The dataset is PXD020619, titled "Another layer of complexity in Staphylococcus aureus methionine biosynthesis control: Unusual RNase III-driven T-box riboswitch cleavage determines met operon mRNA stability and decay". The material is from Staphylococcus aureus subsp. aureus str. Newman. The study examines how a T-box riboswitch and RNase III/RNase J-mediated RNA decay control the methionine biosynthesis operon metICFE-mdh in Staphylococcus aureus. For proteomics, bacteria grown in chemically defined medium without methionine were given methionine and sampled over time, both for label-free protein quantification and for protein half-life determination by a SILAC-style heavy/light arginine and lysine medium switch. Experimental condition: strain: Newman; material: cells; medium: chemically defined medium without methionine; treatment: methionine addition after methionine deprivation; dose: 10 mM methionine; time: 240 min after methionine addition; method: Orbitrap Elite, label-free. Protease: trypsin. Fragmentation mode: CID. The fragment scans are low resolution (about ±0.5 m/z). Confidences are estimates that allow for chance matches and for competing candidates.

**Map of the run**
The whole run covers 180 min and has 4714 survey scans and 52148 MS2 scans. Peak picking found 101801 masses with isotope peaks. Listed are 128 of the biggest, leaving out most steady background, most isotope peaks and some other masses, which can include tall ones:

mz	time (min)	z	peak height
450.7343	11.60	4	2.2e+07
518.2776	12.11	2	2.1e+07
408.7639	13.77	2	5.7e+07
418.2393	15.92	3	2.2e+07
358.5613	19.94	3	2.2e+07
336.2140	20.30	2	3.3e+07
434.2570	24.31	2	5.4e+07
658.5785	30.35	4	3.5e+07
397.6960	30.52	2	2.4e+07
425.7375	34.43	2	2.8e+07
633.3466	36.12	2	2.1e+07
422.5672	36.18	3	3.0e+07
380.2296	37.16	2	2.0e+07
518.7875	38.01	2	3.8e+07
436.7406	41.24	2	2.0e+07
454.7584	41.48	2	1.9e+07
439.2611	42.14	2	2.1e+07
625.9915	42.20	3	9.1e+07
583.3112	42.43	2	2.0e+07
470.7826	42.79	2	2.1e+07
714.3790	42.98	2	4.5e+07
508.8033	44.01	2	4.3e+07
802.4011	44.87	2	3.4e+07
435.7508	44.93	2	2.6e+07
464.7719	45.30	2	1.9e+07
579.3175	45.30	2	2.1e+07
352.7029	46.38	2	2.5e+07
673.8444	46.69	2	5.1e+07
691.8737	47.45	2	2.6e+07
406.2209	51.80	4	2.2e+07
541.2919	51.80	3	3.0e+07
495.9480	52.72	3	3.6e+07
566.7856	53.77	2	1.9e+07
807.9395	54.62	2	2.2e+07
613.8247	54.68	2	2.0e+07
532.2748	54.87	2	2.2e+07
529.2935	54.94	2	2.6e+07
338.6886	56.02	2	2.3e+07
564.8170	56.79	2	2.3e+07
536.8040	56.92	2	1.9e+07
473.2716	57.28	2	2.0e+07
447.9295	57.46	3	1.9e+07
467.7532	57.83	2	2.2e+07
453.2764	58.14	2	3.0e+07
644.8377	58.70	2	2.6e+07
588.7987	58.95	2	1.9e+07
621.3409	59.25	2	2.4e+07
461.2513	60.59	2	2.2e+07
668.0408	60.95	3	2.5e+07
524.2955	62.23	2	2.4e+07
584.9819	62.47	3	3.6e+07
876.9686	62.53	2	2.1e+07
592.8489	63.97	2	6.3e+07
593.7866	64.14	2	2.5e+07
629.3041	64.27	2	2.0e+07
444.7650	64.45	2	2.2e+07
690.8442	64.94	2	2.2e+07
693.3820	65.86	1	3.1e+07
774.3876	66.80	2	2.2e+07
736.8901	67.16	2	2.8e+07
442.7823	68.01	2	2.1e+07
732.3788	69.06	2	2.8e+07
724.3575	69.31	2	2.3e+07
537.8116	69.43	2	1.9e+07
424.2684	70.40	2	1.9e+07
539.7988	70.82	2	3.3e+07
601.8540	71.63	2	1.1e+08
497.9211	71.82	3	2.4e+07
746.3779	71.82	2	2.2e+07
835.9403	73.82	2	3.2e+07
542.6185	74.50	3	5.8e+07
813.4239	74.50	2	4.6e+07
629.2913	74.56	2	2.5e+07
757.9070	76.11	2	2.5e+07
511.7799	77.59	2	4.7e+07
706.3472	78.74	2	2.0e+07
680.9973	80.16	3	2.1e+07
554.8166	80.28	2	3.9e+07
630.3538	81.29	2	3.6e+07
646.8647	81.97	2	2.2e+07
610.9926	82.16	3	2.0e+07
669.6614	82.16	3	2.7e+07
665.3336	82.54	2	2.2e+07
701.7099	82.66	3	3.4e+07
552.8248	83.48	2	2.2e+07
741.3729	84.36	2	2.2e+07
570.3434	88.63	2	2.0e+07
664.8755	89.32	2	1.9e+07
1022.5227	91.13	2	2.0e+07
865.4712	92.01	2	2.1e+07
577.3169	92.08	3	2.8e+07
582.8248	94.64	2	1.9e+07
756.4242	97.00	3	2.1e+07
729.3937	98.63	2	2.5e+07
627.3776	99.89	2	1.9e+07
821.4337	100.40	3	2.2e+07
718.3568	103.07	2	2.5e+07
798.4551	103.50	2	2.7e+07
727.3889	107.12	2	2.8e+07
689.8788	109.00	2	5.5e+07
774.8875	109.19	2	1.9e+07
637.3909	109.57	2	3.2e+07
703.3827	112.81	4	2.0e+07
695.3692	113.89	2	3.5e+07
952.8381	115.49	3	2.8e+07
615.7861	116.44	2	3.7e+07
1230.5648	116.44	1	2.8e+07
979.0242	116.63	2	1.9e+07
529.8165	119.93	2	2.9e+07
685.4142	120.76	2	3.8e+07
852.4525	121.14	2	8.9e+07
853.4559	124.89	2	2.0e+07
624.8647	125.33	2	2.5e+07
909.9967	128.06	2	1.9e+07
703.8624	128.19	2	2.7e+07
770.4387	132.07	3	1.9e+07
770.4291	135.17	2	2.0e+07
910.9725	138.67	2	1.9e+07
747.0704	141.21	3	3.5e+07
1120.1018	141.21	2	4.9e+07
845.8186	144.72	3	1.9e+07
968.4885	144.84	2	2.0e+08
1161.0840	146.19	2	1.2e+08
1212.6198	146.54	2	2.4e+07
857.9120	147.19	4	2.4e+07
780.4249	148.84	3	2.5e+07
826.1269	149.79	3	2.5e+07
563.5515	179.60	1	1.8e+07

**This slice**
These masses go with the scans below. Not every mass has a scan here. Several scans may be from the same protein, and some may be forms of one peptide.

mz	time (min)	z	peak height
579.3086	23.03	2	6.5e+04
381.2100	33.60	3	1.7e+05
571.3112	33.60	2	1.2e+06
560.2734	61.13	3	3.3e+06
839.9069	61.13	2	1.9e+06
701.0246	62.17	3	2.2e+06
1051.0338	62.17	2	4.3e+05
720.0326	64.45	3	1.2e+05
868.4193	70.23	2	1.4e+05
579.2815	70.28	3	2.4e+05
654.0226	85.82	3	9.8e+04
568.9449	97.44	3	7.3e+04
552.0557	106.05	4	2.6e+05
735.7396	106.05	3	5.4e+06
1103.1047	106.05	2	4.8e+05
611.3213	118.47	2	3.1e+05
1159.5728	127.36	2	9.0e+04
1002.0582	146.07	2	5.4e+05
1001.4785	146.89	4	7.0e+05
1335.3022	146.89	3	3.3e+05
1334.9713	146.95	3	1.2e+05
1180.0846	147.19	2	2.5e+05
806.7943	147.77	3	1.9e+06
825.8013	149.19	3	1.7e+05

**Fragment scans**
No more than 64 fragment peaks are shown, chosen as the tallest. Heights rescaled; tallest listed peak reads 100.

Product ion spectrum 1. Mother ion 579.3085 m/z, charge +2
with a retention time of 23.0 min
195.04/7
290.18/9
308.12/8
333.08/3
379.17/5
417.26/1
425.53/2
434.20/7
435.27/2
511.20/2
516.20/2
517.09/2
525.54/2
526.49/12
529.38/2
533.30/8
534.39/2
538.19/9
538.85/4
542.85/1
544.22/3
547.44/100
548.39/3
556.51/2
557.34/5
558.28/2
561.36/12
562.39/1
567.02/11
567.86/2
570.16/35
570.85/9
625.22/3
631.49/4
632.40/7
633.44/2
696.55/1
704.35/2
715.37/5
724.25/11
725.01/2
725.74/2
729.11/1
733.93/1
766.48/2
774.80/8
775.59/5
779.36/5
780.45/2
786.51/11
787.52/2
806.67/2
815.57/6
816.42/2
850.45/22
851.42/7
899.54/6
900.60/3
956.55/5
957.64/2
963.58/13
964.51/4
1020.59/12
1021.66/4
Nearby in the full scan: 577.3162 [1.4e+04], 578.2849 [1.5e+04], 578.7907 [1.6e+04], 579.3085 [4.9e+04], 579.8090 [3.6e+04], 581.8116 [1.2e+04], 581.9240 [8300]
Proposed sequence: HGIAM(ox)VVTGTR
Confidence: 99%
Protein: Bifunctional purine biosynthesis protein PurH (purH, A6QFT1)
Peak identities:
| m/z | ion |
|---|---|
| 195.04 | b2 |
| 290.18 | b3-18 |
| 308.12 | b3 |
| 333.08 | y3 |
| 379.17 | b4 |
| 434.20 | y4 |
| 435.27 | y4 isotope |
| 533.30 | y5 |
| 534.39 | y5 isotope |
| 570.16 | precursor-18^2 |
| 625.22 | b6 |
| 632.40 | y6 |
| 633.44 | y6 isotope |
| 724.25 | b7 |
| 779.36 | y7 |
| 780.45 | y7 isotope |
| 850.45 | y8 |
| 851.42 | y8 isotope |
| 963.58 | y9 |
| 964.51 | y9 isotope |
| 1020.59 | y10 |
| 1021.66 | y10 isotope |

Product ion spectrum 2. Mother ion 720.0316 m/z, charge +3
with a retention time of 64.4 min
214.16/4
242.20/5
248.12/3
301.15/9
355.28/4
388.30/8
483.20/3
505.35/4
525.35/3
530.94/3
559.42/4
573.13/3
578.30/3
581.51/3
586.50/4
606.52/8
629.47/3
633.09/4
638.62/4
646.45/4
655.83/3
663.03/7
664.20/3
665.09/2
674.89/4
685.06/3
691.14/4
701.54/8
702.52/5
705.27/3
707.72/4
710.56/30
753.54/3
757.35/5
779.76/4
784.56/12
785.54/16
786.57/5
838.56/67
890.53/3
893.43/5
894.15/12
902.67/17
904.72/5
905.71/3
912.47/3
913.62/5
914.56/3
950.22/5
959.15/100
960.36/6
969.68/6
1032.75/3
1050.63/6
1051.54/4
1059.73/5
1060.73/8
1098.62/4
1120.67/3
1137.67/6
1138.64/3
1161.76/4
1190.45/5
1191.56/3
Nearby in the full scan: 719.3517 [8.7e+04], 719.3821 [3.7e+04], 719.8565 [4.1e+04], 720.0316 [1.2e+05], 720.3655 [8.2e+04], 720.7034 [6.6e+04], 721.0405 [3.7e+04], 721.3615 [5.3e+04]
Proposed sequence: (cam)-AIIQPGGSIKDQDSIDMANK
Confidence: 35%
Could also be: another sequence or form (prob. 65%)
Protein: Bifunctional purine biosynthesis protein PurH (purH, A6QFT1), if the peptide is right
Peak identities:
| m/z | ion |
|---|---|
| 214.16 | a2 |
| 242.20 | b2 |
| 355.28 | b3 |
| 578.30 | y5 |
| 838.56 | y16^2 |
| 893.43 | y8 |
| 902.67 | y17^2 |
| 959.15 | y18^2 |
| 1137.67 | b11 |
| 1138.64 | b11 isotope |

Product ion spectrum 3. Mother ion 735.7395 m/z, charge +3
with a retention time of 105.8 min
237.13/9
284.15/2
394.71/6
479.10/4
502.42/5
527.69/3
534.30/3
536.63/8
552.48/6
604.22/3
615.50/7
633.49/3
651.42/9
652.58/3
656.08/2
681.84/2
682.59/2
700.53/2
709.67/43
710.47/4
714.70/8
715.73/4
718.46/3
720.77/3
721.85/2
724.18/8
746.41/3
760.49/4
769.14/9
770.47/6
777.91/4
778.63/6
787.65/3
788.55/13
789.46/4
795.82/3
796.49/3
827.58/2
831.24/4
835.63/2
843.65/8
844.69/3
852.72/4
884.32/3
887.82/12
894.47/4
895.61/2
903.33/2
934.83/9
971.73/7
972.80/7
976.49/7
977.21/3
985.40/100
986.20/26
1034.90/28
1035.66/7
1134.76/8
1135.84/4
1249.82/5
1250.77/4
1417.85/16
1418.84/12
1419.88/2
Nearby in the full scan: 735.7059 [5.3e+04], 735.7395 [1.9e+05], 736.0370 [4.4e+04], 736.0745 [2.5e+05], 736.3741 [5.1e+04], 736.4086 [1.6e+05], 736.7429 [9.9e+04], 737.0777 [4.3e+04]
Proposed sequence: HVTTIVHPADYQEVLTLLR
Confidence: 99%
Protein: Bifunctional purine biosynthesis protein PurH (purH, A6QFT1)
Peak identities:
| m/z | ion |
|---|---|
| 237.13 | b2 |
| 479.10 | b9^2 |
| 502.42 | y4 |
| 552.48 | b5 |
| 615.50 | y5 |
| 633.49 | b6-18 |
| 651.42 | b6 |
| 652.58 | b6 isotope |
| 681.84 | b12^2 |
| 709.67 | y12^2 |
| 714.70 | y6 |
| 715.73 | y6 isotope |
| 746.41 | b13^2 |
| 769.14 | y13-18^2 |
| 770.47 | b7-18 |
| 788.55 | b7 |
| 789.46 | b7 isotope |
| 827.58 | y14^2 |
| 843.65 | y7 |
| 844.69 | y7 isotope |
| 852.72 | b15^2 |
| 884.32 | y15^2 |
| 934.83 | y16^2 |
| 971.73 | y8 |
| 985.40 | y17^2 |
| 1034.90 | y18^2 |
| 1134.76 | y9 |
| 1135.84 | y9 isotope |
| 1249.82 | y10 |
| 1250.77 | y10 isotope |
| 1417.85 | y12 |
| 1418.84 | y12 isotope |

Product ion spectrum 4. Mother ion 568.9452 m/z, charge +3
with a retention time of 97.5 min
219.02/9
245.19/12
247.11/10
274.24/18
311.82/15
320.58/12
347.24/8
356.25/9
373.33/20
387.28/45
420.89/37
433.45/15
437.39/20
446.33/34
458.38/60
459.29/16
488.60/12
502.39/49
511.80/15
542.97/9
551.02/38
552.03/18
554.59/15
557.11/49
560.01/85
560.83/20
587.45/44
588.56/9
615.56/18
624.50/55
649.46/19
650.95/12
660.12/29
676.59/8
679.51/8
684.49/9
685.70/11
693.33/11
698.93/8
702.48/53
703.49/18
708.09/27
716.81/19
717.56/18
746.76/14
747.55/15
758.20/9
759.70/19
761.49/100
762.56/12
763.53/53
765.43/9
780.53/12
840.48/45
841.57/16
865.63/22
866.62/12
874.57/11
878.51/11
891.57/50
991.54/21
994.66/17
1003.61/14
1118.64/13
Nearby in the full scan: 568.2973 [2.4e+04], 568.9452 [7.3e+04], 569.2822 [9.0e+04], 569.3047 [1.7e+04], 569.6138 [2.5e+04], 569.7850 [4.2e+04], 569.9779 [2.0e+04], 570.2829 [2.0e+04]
Proposed sequence: (+26)-VFEHTAEYDEAIVR
Confidence: 40%
Could also be: another sequence or form (prob. 60%)
Protein: Bifunctional purine biosynthesis protein PurH (purH, A6QFT1), if the peptide is right
Peak identities:
| m/z | ion |
|---|---|
| 245.19 | a2 |
| 274.24 | y2 |
| 356.25 | b6^2 |
| 387.28 | y3 |
| 420.89 | b7^2 |
| 433.45 | y7^2 |
| 458.38 | y4 |
| 459.29 | y4 isotope |
| 502.39 | b8^2 |
| 551.02 | b9-18^2 |
| 560.01 | b9^2 |
| 587.45 | y5 |
| 588.56 | y5 isotope |
| 615.56 | b10-18^2 |
| 624.50 | b10^2 |
| 650.95 | b11-18^2 |
| 660.12 | b11^2 |
| 684.49 | y6-18 |
| 702.48 | y6 |
| 703.49 | y6 isotope |
| 716.81 | y12^2 or b12^2 |
| 840.48 | b7 |
| 841.57 | b7 isotope |
| 865.63 | y7 |
| 866.62 | y7 isotope |
| 994.66 | y8 |
| 1003.61 | b8 |
| 1118.64 | b9 |

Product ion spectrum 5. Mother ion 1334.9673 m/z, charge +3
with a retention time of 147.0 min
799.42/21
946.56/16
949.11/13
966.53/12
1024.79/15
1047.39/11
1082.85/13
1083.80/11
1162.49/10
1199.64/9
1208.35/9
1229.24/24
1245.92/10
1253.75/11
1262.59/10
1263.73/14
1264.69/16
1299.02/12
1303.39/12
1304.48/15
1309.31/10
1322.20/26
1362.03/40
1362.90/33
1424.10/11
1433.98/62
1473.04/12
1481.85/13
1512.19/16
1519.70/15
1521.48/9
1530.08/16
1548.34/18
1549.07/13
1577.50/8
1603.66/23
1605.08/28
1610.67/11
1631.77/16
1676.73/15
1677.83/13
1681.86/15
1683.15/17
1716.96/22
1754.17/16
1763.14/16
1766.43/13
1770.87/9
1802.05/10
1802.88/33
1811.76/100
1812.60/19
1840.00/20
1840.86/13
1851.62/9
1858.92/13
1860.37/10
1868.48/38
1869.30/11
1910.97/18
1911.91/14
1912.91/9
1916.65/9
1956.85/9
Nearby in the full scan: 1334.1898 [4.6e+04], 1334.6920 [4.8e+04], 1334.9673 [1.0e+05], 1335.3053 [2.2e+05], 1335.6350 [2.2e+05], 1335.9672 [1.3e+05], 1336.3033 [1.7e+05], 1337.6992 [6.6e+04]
Proposed sequence: HMNPC(cam)GVGIGDTIEQAFQHAYEADSQSIFGGIVALNR
Confidence: 90%
Protein: Bifunctional purine biosynthesis protein PurH (purH, A6QFT1)
Peak identities:
| m/z | ion |
|---|---|
| 799.42 | y8 |
| 946.56 | y9 |
| 966.53 | b9 |
| 1024.79 | y19^2 |
| 1047.39 | b19^2 |
| 1082.85 | b20^2 |
| 1162.49 | y21^2 |
| 1245.92 | y35^3 |
| 1362.03 | y13 |
| 1362.90 | y13 isotope |
| 1473.04 | b27^2 |
| 1481.85 | b14 or y27-18^2 |
| 1519.70 | y28^2 |
| 1676.73 | y16 |
| 1677.83 | y16 isotope |
| 1840.00 | y17 |
| 1840.86 | y17 isotope |
| 1910.97 | y18 |
| 1911.91 | y18 isotope |

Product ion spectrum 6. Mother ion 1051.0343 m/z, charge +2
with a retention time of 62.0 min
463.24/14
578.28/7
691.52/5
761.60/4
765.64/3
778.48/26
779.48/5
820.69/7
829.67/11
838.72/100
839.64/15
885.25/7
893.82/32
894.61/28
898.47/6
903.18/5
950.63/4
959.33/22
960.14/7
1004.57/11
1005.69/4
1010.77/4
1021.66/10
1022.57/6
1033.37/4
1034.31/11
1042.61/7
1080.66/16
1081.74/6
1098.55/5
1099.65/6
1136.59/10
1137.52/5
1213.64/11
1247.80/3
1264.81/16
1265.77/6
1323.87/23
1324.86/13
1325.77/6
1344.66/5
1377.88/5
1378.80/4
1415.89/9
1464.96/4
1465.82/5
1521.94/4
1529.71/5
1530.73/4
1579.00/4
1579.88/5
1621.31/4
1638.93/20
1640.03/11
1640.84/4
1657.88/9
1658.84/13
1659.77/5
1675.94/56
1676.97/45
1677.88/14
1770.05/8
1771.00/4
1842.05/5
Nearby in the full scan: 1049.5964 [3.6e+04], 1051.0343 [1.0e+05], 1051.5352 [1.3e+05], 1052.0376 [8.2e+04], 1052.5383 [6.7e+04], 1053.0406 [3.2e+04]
Proposed sequence: AIIQPGGSIKDQDSIDMANK
Confidence: 99%
Protein: Bifunctional purine biosynthesis protein PurH (purH, A6QFT1)
Peak identities:
| m/z | ion |
|---|---|
| 463.24 | y4 |
| 578.28 | y5 |
| 691.52 | y6 |
| 778.48 | y7 |
| 779.48 | y7 isotope |
| 820.69 | b9-17 |
| 829.67 | y16-18^2 |
| 838.72 | y16^2 |
| 893.82 | y8 or y17-18^2 |
| 959.33 | y18^2 |
| 1004.57 | y9-17 |
| 1005.69 | y9-17 isotope |
| 1021.66 | y9 |
| 1022.57 | y9 isotope |
| 1080.66 | b11 |
| 1081.74 | b11 isotope |
| 1136.59 | y10 |
| 1137.52 | y10 isotope |
| 1247.80 | y11-17 |
| 1264.81 | y11 |
| 1265.77 | y11 isotope |
| 1323.87 | b13 |
| 1324.86 | b13 isotope |
| 1377.88 | y12 |
| 1378.80 | y12 isotope |
| 1464.96 | y13 |
| 1521.94 | y14 |
| 1579.00 | y15 |
| 1579.88 | y15 isotope |
| 1638.93 | b16 |
| 1640.03 | b16 isotope |
| 1657.88 | y16-18 |
| 1658.84 | y16-17 |
| 1659.77 | y16-17 isotope |
| 1675.94 | y16 |
| 1676.97 | y16 isotope |
| 1770.05 | b17 |
| 1771.00 | b17 isotope |

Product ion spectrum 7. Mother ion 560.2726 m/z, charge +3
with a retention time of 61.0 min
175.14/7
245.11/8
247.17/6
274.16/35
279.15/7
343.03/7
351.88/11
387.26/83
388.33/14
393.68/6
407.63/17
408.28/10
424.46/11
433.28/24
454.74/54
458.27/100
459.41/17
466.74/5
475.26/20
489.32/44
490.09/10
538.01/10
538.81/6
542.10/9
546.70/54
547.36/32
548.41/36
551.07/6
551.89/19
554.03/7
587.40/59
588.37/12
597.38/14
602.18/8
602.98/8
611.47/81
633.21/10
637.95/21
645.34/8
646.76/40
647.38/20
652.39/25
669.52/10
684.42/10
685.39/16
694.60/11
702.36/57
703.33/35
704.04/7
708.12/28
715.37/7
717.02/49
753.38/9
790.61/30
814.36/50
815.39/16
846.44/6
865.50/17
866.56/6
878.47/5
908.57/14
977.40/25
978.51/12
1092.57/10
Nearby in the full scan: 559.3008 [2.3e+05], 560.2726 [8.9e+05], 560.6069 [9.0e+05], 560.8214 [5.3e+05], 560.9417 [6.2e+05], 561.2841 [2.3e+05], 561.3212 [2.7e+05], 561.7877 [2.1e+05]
Proposed sequence: VFEHTAEYDEAIVR
Confidence: 99%
Protein: Bifunctional purine biosynthesis protein PurH (purH, A6QFT1)
Peak identities:
| m/z | ion |
|---|---|
| 175.14 | y1 |
| 247.17 | b2 |
| 274.16 | y2 |
| 351.88 | y6^2 |
| 387.26 | y3 |
| 388.33 | y3 isotope |
| 407.63 | b7^2 |
| 433.28 | y7^2 |
| 458.27 | y4 |
| 459.41 | y4 isotope |
| 489.32 | b8^2 |
| 546.70 | b9^2 |
| 587.40 | y5 |
| 588.37 | y5 isotope |
| 611.47 | b10^2 |
| 637.95 | b11-18^2 |
| 646.76 | b11^2 |
| 652.39 | y11^2 |
| 684.42 | y6-18 |
| 685.39 | b6 |
| 702.36 | y6 |
| 717.02 | y12^2 |
| 790.61 | y13^2 |
| 814.36 | b7 |
| 815.39 | b7 isotope |
| 865.50 | y7 |
| 866.56 | y7 isotope |
| 977.40 | b8 |
| 978.51 | b8 isotope |
| 1092.57 | b9 |

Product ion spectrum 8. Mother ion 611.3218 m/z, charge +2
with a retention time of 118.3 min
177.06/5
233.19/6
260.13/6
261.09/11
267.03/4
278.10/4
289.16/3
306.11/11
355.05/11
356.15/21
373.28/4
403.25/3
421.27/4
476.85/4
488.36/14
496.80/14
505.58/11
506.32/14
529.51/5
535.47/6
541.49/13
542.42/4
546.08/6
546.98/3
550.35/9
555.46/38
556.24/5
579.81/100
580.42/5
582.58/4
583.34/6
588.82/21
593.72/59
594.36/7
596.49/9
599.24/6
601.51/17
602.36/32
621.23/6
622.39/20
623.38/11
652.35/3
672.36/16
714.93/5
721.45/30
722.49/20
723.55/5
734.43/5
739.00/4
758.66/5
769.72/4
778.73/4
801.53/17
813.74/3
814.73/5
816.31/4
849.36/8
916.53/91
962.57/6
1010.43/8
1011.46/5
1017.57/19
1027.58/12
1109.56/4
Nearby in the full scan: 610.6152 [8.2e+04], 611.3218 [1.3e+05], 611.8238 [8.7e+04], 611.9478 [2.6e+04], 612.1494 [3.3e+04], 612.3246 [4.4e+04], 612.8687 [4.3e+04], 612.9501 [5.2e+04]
Proposed sequence: (cam)-FTDEALDILK
Confidence: 85%
Could also be: another sequence or form (prob. 15%)
Protein: Bifunctional purine biosynthesis protein PurH (purH, A6QFT1)
Peak identities:
| m/z | ion |
|---|---|
| 177.06 | a1 |
| 260.13 | y2 |
| 278.10 | a2 |
| 289.16 | b2-17 |
| 306.11 | b2 |
| 373.28 | y3 |
| 403.25 | b3-18 |
| 421.27 | b3 |
| 488.36 | y4 |
| 550.35 | b4 |
| 583.34 | y5-18 |
| 601.51 | y5 |
| 602.36 | precursor-18^2 |
| 621.23 | b5 |
| 672.36 | y6 |
| 734.43 | b6 |
| 801.53 | y7 |
| 849.36 | b7 |
| 916.53 | y8 |
| 962.57 | b8 |
| 1017.57 | y9 |

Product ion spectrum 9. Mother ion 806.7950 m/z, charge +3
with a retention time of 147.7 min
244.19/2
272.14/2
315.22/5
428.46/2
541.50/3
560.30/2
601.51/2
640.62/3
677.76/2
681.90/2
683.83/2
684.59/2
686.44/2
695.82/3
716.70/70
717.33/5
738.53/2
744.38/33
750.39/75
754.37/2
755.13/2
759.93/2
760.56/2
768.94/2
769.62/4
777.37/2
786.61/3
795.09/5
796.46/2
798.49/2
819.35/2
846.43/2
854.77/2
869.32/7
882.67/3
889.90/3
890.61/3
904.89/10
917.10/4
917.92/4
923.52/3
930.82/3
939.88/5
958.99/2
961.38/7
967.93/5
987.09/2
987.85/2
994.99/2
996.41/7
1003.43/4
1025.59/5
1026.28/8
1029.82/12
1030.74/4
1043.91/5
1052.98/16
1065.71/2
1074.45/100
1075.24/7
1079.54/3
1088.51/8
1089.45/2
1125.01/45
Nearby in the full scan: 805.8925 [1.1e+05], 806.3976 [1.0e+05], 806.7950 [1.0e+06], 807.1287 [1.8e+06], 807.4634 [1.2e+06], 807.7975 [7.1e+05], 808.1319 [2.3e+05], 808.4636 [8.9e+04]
Proposed sequence: AVTPELAEQLHSIFLEVIIAPK
Confidence: 99%
Protein: Bifunctional purine biosynthesis protein PurH (purH, A6QFT1)
Peak identities:
| m/z | ion |
|---|---|
| 315.22 | y3 |
| 428.46 | y4 |
| 541.50 | y5 |
| 640.62 | y6 |
| 716.70 | y19^3 |
| 744.38 | y20-18^3 |
| 750.39 | y20^3 |
| 769.62 | y7 |
| 869.32 | y15^2 |
| 882.67 | y8 |
| 904.89 | y16^2 |
| 961.38 | y17^2 |
| 996.41 | b18^2 |
| 1029.82 | y9 |
| 1030.74 | y9 isotope |
| 1052.98 | b19^2 |
| 1074.45 | y19^2 |
| 1088.51 | b20^2 |
| 1125.01 | y20^2 |

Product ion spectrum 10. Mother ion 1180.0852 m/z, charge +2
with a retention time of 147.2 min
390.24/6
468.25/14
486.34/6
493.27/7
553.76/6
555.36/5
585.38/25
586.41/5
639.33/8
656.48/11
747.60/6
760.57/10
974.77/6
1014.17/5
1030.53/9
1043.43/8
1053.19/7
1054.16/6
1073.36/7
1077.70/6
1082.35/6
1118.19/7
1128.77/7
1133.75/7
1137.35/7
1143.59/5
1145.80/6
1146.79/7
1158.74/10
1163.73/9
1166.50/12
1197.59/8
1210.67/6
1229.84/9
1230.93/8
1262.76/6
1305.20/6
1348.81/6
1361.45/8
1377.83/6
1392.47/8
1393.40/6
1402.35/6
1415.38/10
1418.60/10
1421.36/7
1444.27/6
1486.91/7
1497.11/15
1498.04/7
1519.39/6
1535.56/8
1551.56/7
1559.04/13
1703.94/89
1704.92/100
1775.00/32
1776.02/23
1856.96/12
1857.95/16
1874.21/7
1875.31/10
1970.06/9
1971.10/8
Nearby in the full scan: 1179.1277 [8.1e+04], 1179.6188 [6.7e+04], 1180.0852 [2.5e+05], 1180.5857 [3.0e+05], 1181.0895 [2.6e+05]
Proposed sequence: (cam)-VVTEVAPTDEQWEAMLLGWK
Confidence: 30%
Could also be: VVTE(cam)VAPTDEQWEAMLLGWK (prob. 10%); another sequence or form (prob. 60%)
The fragments leave the site open.
Protein: Bifunctional purine biosynthesis protein PurH (purH, A6QFT1), if the peptide is right
Peak identities, assuming the first:
| m/z | ion |
|---|---|
| 390.24 | y3 |
| 468.25 | b4-18 |
| 585.38 | b5 |
| 586.41 | b5 isotope |
| 656.48 | b6 |
| 747.60 | y6 |
| 1133.75 | y9 |
| 1703.94 | y14 |
| 1704.92 | y14 isotope |
| 1775.00 | y15 |
| 1776.02 | y15 isotope |
| 1856.96 | b16 |
| 1857.95 | b16 isotope |
| 1970.06 | b17 |
| 1971.10 | b17 isotope |

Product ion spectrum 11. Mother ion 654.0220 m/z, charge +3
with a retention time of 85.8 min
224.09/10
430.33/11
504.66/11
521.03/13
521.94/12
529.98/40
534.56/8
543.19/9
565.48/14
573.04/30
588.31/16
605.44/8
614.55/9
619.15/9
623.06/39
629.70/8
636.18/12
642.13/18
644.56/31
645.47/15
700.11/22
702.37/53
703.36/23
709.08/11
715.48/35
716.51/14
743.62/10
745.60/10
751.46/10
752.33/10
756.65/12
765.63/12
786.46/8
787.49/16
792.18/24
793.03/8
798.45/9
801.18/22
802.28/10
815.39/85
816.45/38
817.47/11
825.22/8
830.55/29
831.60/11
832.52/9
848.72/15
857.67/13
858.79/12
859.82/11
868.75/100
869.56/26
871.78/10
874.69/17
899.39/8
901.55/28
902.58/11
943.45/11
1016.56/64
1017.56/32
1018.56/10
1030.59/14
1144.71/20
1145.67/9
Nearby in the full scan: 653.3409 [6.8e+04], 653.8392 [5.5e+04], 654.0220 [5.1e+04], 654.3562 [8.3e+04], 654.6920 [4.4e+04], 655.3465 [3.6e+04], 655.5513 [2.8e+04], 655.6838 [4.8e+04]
Proposed sequence: (pyro)-QLSYNNIKDADATLALVK
Confidence: 90%
Protein: Bifunctional purine biosynthesis protein PurH (purH, A6QFT1)
Peak identities:
| m/z | ion |
|---|---|
| 430.33 | y4 |
| 573.04 | y11^2 |
| 623.06 | b11^2 |
| 629.70 | y12^2 |
| 644.56 | y6 |
| 645.47 | y6 isotope |
| 715.48 | y7 |
| 716.51 | y7 isotope |
| 743.62 | y14^2 |
| 798.45 | b7-18 |
| 825.22 | y15^2 |
| 830.55 | y8 |
| 831.60 | y8 isotope |
| 868.75 | y16^2 |
| 901.55 | y9 |
| 902.58 | y9 isotope |
| 1016.56 | y10 |
| 1017.56 | y10 isotope |
| 1144.71 | y11 |
| 1145.67 | y11 isotope |

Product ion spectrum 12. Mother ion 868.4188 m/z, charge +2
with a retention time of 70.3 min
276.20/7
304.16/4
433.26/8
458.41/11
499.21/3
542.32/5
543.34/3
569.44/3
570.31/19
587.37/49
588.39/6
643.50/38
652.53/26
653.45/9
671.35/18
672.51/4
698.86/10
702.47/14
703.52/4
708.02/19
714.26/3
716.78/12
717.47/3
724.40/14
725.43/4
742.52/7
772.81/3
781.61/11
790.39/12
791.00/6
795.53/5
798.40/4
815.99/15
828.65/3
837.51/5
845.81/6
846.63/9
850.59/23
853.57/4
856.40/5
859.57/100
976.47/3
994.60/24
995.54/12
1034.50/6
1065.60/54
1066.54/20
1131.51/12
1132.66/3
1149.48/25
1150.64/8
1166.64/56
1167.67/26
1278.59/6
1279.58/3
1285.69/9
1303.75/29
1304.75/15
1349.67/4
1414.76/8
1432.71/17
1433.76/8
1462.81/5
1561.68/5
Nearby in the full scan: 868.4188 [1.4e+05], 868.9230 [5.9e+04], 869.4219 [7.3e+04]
Compared with scan 7, the neutral mass is about 57.03 Da heavier. Recurring here: scan 7's y4, y5, y6, y11^2, y12^2 and y13^2. Shifted by that mass: that scan's b2 to 304.16, b6 to 742.52, b8 to 1034.50, b9 to 1149.48.
Proposed sequence: (cam)-VFEHTAEYDEAIVR
Confidence: 85%
Could also be: another sequence or form (prob. 15%)
Protein: Bifunctional purine biosynthesis protein PurH (purH, A6QFT1)
Peak identities:
| m/z | ion |
|---|---|
| 276.20 | a2 |
| 304.16 | b2 |
| 433.26 | b3 |
| 458.41 | y4 |
| 542.32 | a4 |
| 569.44 | y5-18 |
| 570.31 | b4 |
| 587.37 | y5 |
| 588.39 | y5 isotope |
| 643.50 | y11-18^2 or a5 |
| 652.53 | y11^2 |
| 671.35 | b5 |
| 672.51 | b5 isotope |
| 702.47 | y6 |
| 703.52 | y6 isotope |
| 708.02 | y12-18^2 |
| 716.78 | y12^2 |
| 724.40 | b6-18 |
| 742.52 | b6 |
| 781.61 | b13^2 or y13-18^2 |
| 790.39 | y13^2 |
| 853.57 | b7-18 |
| 859.57 | precursor-18^2 |
| 976.47 | y8-18 |
| 994.60 | y8 |
| 995.54 | y8 isotope |
| 1034.50 | b8 |
| 1065.60 | y9 |
| 1066.54 | y9 isotope |
| 1131.51 | b9-18 |
| 1132.66 | b9-18 isotope |
| 1149.48 | b9 |
| 1150.64 | b9 isotope |
| 1166.64 | y10 |
| 1167.67 | y10 isotope |
| 1278.59 | b10 |
| 1279.58 | b10 isotope |
| 1285.69 | y11-18 |
| 1303.75 | y11 |
| 1304.75 | y11 isotope |
| 1349.67 | b11 |
| 1414.76 | y12-18 |
| 1432.71 | y12 |
| 1433.76 | y12 isotope |
| 1462.81 | b12 |
| 1561.68 | b13 |

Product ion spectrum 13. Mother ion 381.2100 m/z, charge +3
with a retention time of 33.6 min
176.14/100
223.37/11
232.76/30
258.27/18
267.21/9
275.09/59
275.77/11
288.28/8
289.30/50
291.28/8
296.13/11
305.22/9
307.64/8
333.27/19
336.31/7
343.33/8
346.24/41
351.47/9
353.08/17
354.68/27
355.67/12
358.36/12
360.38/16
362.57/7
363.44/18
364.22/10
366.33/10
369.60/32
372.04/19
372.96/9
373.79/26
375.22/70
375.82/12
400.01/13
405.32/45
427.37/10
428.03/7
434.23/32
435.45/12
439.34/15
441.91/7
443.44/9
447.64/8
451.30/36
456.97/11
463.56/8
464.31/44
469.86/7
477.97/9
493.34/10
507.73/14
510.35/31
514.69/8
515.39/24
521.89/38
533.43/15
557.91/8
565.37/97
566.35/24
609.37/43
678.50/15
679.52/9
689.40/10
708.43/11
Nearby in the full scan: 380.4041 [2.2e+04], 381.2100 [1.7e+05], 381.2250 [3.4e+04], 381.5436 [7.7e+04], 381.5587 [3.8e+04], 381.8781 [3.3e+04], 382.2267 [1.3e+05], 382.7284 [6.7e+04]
Compared with scan 1, this peptide measures about 15.99 Da lighter. Shared peaks include that scan's y3, y4 and y5. Moved by the same mass: scan 1's b6 to 609.37, b7 to 708.43.
Proposed sequence: HGIAMVVTGTR
Confidence: 95%
Protein: Bifunctional purine biosynthesis protein PurH (purH, A6QFT1)
Peak identities:
| m/z | ion |
|---|---|
| 267.21 | y5^2 |
| 305.22 | b6^2 |
| 307.64 | y6-18^2 |
| 333.27 | y3 |
| 354.68 | b7^2 |
| 375.22 | precursor-18^3 |
| 405.32 | b8^2 |
| 434.23 | y4 |
| 510.35 | b5 |
| 533.43 | y5 |
| 609.37 | b6 |
| 708.43 | b7 |

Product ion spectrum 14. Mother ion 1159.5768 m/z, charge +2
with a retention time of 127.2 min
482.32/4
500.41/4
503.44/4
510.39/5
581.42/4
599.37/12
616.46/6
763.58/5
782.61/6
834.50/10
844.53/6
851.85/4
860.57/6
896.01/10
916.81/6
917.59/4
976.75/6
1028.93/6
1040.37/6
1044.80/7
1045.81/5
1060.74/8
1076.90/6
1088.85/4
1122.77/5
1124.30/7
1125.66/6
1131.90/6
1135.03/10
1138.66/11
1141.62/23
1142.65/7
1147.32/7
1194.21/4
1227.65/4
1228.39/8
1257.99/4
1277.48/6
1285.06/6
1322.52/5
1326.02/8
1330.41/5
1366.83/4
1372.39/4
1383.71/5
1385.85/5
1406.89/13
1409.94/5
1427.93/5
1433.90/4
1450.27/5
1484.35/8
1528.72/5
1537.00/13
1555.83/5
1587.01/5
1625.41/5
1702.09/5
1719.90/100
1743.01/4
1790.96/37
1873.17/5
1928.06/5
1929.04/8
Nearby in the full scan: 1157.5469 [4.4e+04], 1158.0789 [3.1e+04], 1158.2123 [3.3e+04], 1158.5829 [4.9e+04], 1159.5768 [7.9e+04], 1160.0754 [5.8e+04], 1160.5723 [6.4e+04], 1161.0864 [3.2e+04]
Proposed sequence: VVTEVAPTDEQWEAM(ox)LLGWK
Confidence: 99%
Protein: Bifunctional purine biosynthesis protein PurH (purH, A6QFT1)
Peak identities:
| m/z | ion |
|---|---|
| 500.41 | a5 |
| 503.44 | y4 |
| 510.39 | b5-18 |
| 581.42 | b6-18 |
| 599.37 | b6 |
| 616.46 | y5 |
| 763.58 | y6 |
| 834.50 | y7 |
| 860.57 | y14^2 |
| 896.01 | y15^2 |
| 1060.74 | y18^2 |
| 1141.62 | a11 |
| 1406.89 | y11 |
| 1555.83 | b14 |
| 1719.90 | y14 |
| 1790.96 | y15 |
| 1929.04 | b17 |

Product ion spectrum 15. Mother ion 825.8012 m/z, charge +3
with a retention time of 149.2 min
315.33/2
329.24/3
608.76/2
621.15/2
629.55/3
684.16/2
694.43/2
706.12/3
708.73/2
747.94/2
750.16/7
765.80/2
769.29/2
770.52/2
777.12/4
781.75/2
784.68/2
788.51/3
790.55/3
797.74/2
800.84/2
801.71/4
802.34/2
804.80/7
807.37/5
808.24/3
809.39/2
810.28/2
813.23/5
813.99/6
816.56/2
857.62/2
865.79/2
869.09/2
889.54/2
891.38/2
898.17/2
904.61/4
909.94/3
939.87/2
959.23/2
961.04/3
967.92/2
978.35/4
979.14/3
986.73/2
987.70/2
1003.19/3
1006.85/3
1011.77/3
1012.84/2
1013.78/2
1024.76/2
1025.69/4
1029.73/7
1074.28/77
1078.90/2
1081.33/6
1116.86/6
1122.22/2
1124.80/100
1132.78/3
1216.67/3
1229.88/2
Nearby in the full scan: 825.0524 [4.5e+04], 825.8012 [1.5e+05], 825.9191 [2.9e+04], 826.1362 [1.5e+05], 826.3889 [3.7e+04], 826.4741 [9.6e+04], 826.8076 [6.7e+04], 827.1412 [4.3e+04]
Against scan 9, this peptide measures about 57.02 Da heavier. Shared peaks include scan 9's y9, y16^2, y17^2, y19^2 and y20^2. Shifted by that mass, divided by the ion's charge: scan 9's b19^2 to 1081.33.
Proposed sequence: (cam)-AVTPELAEQLHSIFLEVIIAPK
Confidence: 65%
Could also be: another sequence or form (prob. 35%)
Protein: Bifunctional purine biosynthesis protein PurH (purH, A6QFT1), if the peptide is right
Peak identities:
| m/z | ion |
|---|---|
| 329.24 | b3 |
| 904.61 | y16^2 |
| 961.04 | y17^2 |
| 1025.69 | y18^2 |
| 1029.73 | y9 |
| 1074.28 | y19^2 |
| 1081.33 | b19^2 |
| 1124.80 | y20^2 |
| 1229.88 | y11 |

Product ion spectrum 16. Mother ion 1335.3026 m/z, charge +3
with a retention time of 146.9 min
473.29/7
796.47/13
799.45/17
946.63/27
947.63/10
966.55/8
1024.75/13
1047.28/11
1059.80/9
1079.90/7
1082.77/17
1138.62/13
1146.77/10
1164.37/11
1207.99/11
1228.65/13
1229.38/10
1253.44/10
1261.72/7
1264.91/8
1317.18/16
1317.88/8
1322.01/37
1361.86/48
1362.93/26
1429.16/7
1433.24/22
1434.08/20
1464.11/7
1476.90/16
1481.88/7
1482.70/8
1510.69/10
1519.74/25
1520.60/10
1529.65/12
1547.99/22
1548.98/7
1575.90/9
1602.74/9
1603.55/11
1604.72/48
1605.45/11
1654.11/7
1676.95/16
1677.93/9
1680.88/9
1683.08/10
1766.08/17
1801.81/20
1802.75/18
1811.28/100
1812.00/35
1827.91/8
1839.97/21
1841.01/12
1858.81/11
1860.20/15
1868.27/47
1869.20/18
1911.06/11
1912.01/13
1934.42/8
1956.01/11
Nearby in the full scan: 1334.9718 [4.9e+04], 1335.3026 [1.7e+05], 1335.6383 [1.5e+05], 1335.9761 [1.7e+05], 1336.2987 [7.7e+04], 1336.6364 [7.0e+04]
Proposed sequence: HMNPC(cam)GVGIGDTIEQAFQHAYEADSQSIFGGIVALNR picked at isotope +1
Confidence: 35%
Could also be: HMNPC(cam)GVGIGDTIEQAFQ(deam)HAYEADSQSIFGGIVALNR (prob. 35%); HMNPC(cam)GVGIGDTIEQ(deam)AFQHAYEADSQSIFGGIVALNR (prob. 10%); another sequence or form (prob. 20%)
Protein: Bifunctional purine biosynthesis protein PurH (purH, A6QFT1), if the peptide is right
Peak identities, assuming the first:
| m/z | ion |
|---|---|
| 473.29 | y4 |
| 796.47 | b7 |
| 799.45 | y8 |
| 946.63 | y9 |
| 947.63 | y9 isotope |
| 966.55 | b9 |
| 1024.75 | y19^2 |
| 1047.28 | b19^2 |
| 1059.80 | y10 |
| 1082.77 | b20^2 |
| 1138.62 | b11 |
| 1146.77 | y11 |
| 1164.37 | b21^2 |
| 1207.99 | y34^3 |
| 1228.65 | b22^2 |
| 1261.72 | y23^2 |
| 1322.01 | b24^2 |
| 1361.86 | y13 |
| 1362.93 | y13 isotope |
| 1429.16 | b26^2 |
| 1433.24 | y26^2 |
| 1476.90 | y14 |
| 1529.65 | b28^2 |
| 1547.99 | y15 |
| 1548.98 | y15 isotope |
| 1575.90 | y29^2 |
| 1602.74 | b29^2 |
| 1604.72 | y30^2 |
| 1654.11 | y31^2 |
| 1676.95 | y16 |
| 1677.93 | y16 isotope |
| 1680.88 | b16 |
| 1766.08 | b33^2 |
| 1801.81 | b34^2 or y34-18^2 |
| 1811.28 | y34^2 |
| 1827.91 | b17 |
| 1839.97 | y17 |
| 1841.01 | y17 isotope |
| 1868.27 | y35^2 |
| 1911.06 | y18 |
| 1912.01 | y18 isotope |
| 1956.01 | b18 |

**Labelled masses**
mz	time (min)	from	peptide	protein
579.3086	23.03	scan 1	HGIAM(ox)VVTGTR	purH
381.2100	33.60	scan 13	HGIAMVVTGTR	purH
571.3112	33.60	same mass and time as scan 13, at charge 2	HGIAMVVTGTR	purH
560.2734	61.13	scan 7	VFEHTAEYDEAIVR	purH
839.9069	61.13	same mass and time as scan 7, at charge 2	VFEHTAEYDEAIVR	purH
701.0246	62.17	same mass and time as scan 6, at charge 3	AIIQPGGSIKDQDSIDMANK	purH
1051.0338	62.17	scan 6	AIIQPGGSIKDQDSIDMANK	purH
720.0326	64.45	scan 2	(cam)-AIIQPGGSIKDQDSIDMANK (only a guess)	purH, if the peptide is right
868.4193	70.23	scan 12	(cam)-VFEHTAEYDEAIVR	purH
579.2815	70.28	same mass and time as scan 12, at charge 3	(cam)-VFEHTAEYDEAIVR	purH
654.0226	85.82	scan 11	(pyro)-QLSYNNIKDADATLALVK	purH
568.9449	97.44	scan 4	(+26)-VFEHTAEYDEAIVR (only a guess)	purH, if the peptide is right
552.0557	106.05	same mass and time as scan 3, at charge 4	HVTTIVHPADYQEVLTLLR	purH
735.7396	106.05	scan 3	HVTTIVHPADYQEVLTLLR	purH
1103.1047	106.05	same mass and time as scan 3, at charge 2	HVTTIVHPADYQEVLTLLR	purH
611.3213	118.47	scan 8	(cam)-FTDEALDILK	purH
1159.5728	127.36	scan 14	VVTEVAPTDEQWEAM(ox)LLGWK	purH
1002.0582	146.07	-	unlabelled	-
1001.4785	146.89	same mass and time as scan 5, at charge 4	HMNPC(cam)GVGIGDTIEQAFQHAYEADSQSIFGGIVALNR	purH
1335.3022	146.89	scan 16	HMNPC(cam)GVGIGDTIEQAFQHAYEADSQSIFGGIVALNR picked at isotope +1 (only a guess)	purH, if the peptide is right
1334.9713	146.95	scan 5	HMNPC(cam)GVGIGDTIEQAFQHAYEADSQSIFGGIVALNR	purH
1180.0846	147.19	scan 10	(cam)-VVTEVAPTDEQWEAMLLGWK (only a guess)	purH, if the peptide is right
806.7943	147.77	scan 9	AVTPELAEQLHSIFLEVIIAPK	purH
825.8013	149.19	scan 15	(cam)-AVTPELAEQLHSIFLEVIIAPK (uncertain)	purH, if the peptide is right

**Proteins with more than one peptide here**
- Scans 1, 3, 5, 6, 7, 8, 9, 11, 12, 13 and 14: 9 peptides of Bifunctional purine biosynthesis protein PurH (purH, A6QFT1). These scans cover residues 139-157, 173-186, 227-244, 256-324, 369-388 and 458-488 of its 492 residues. Scans 2, 4, 10, 15 and 16 may belong here too.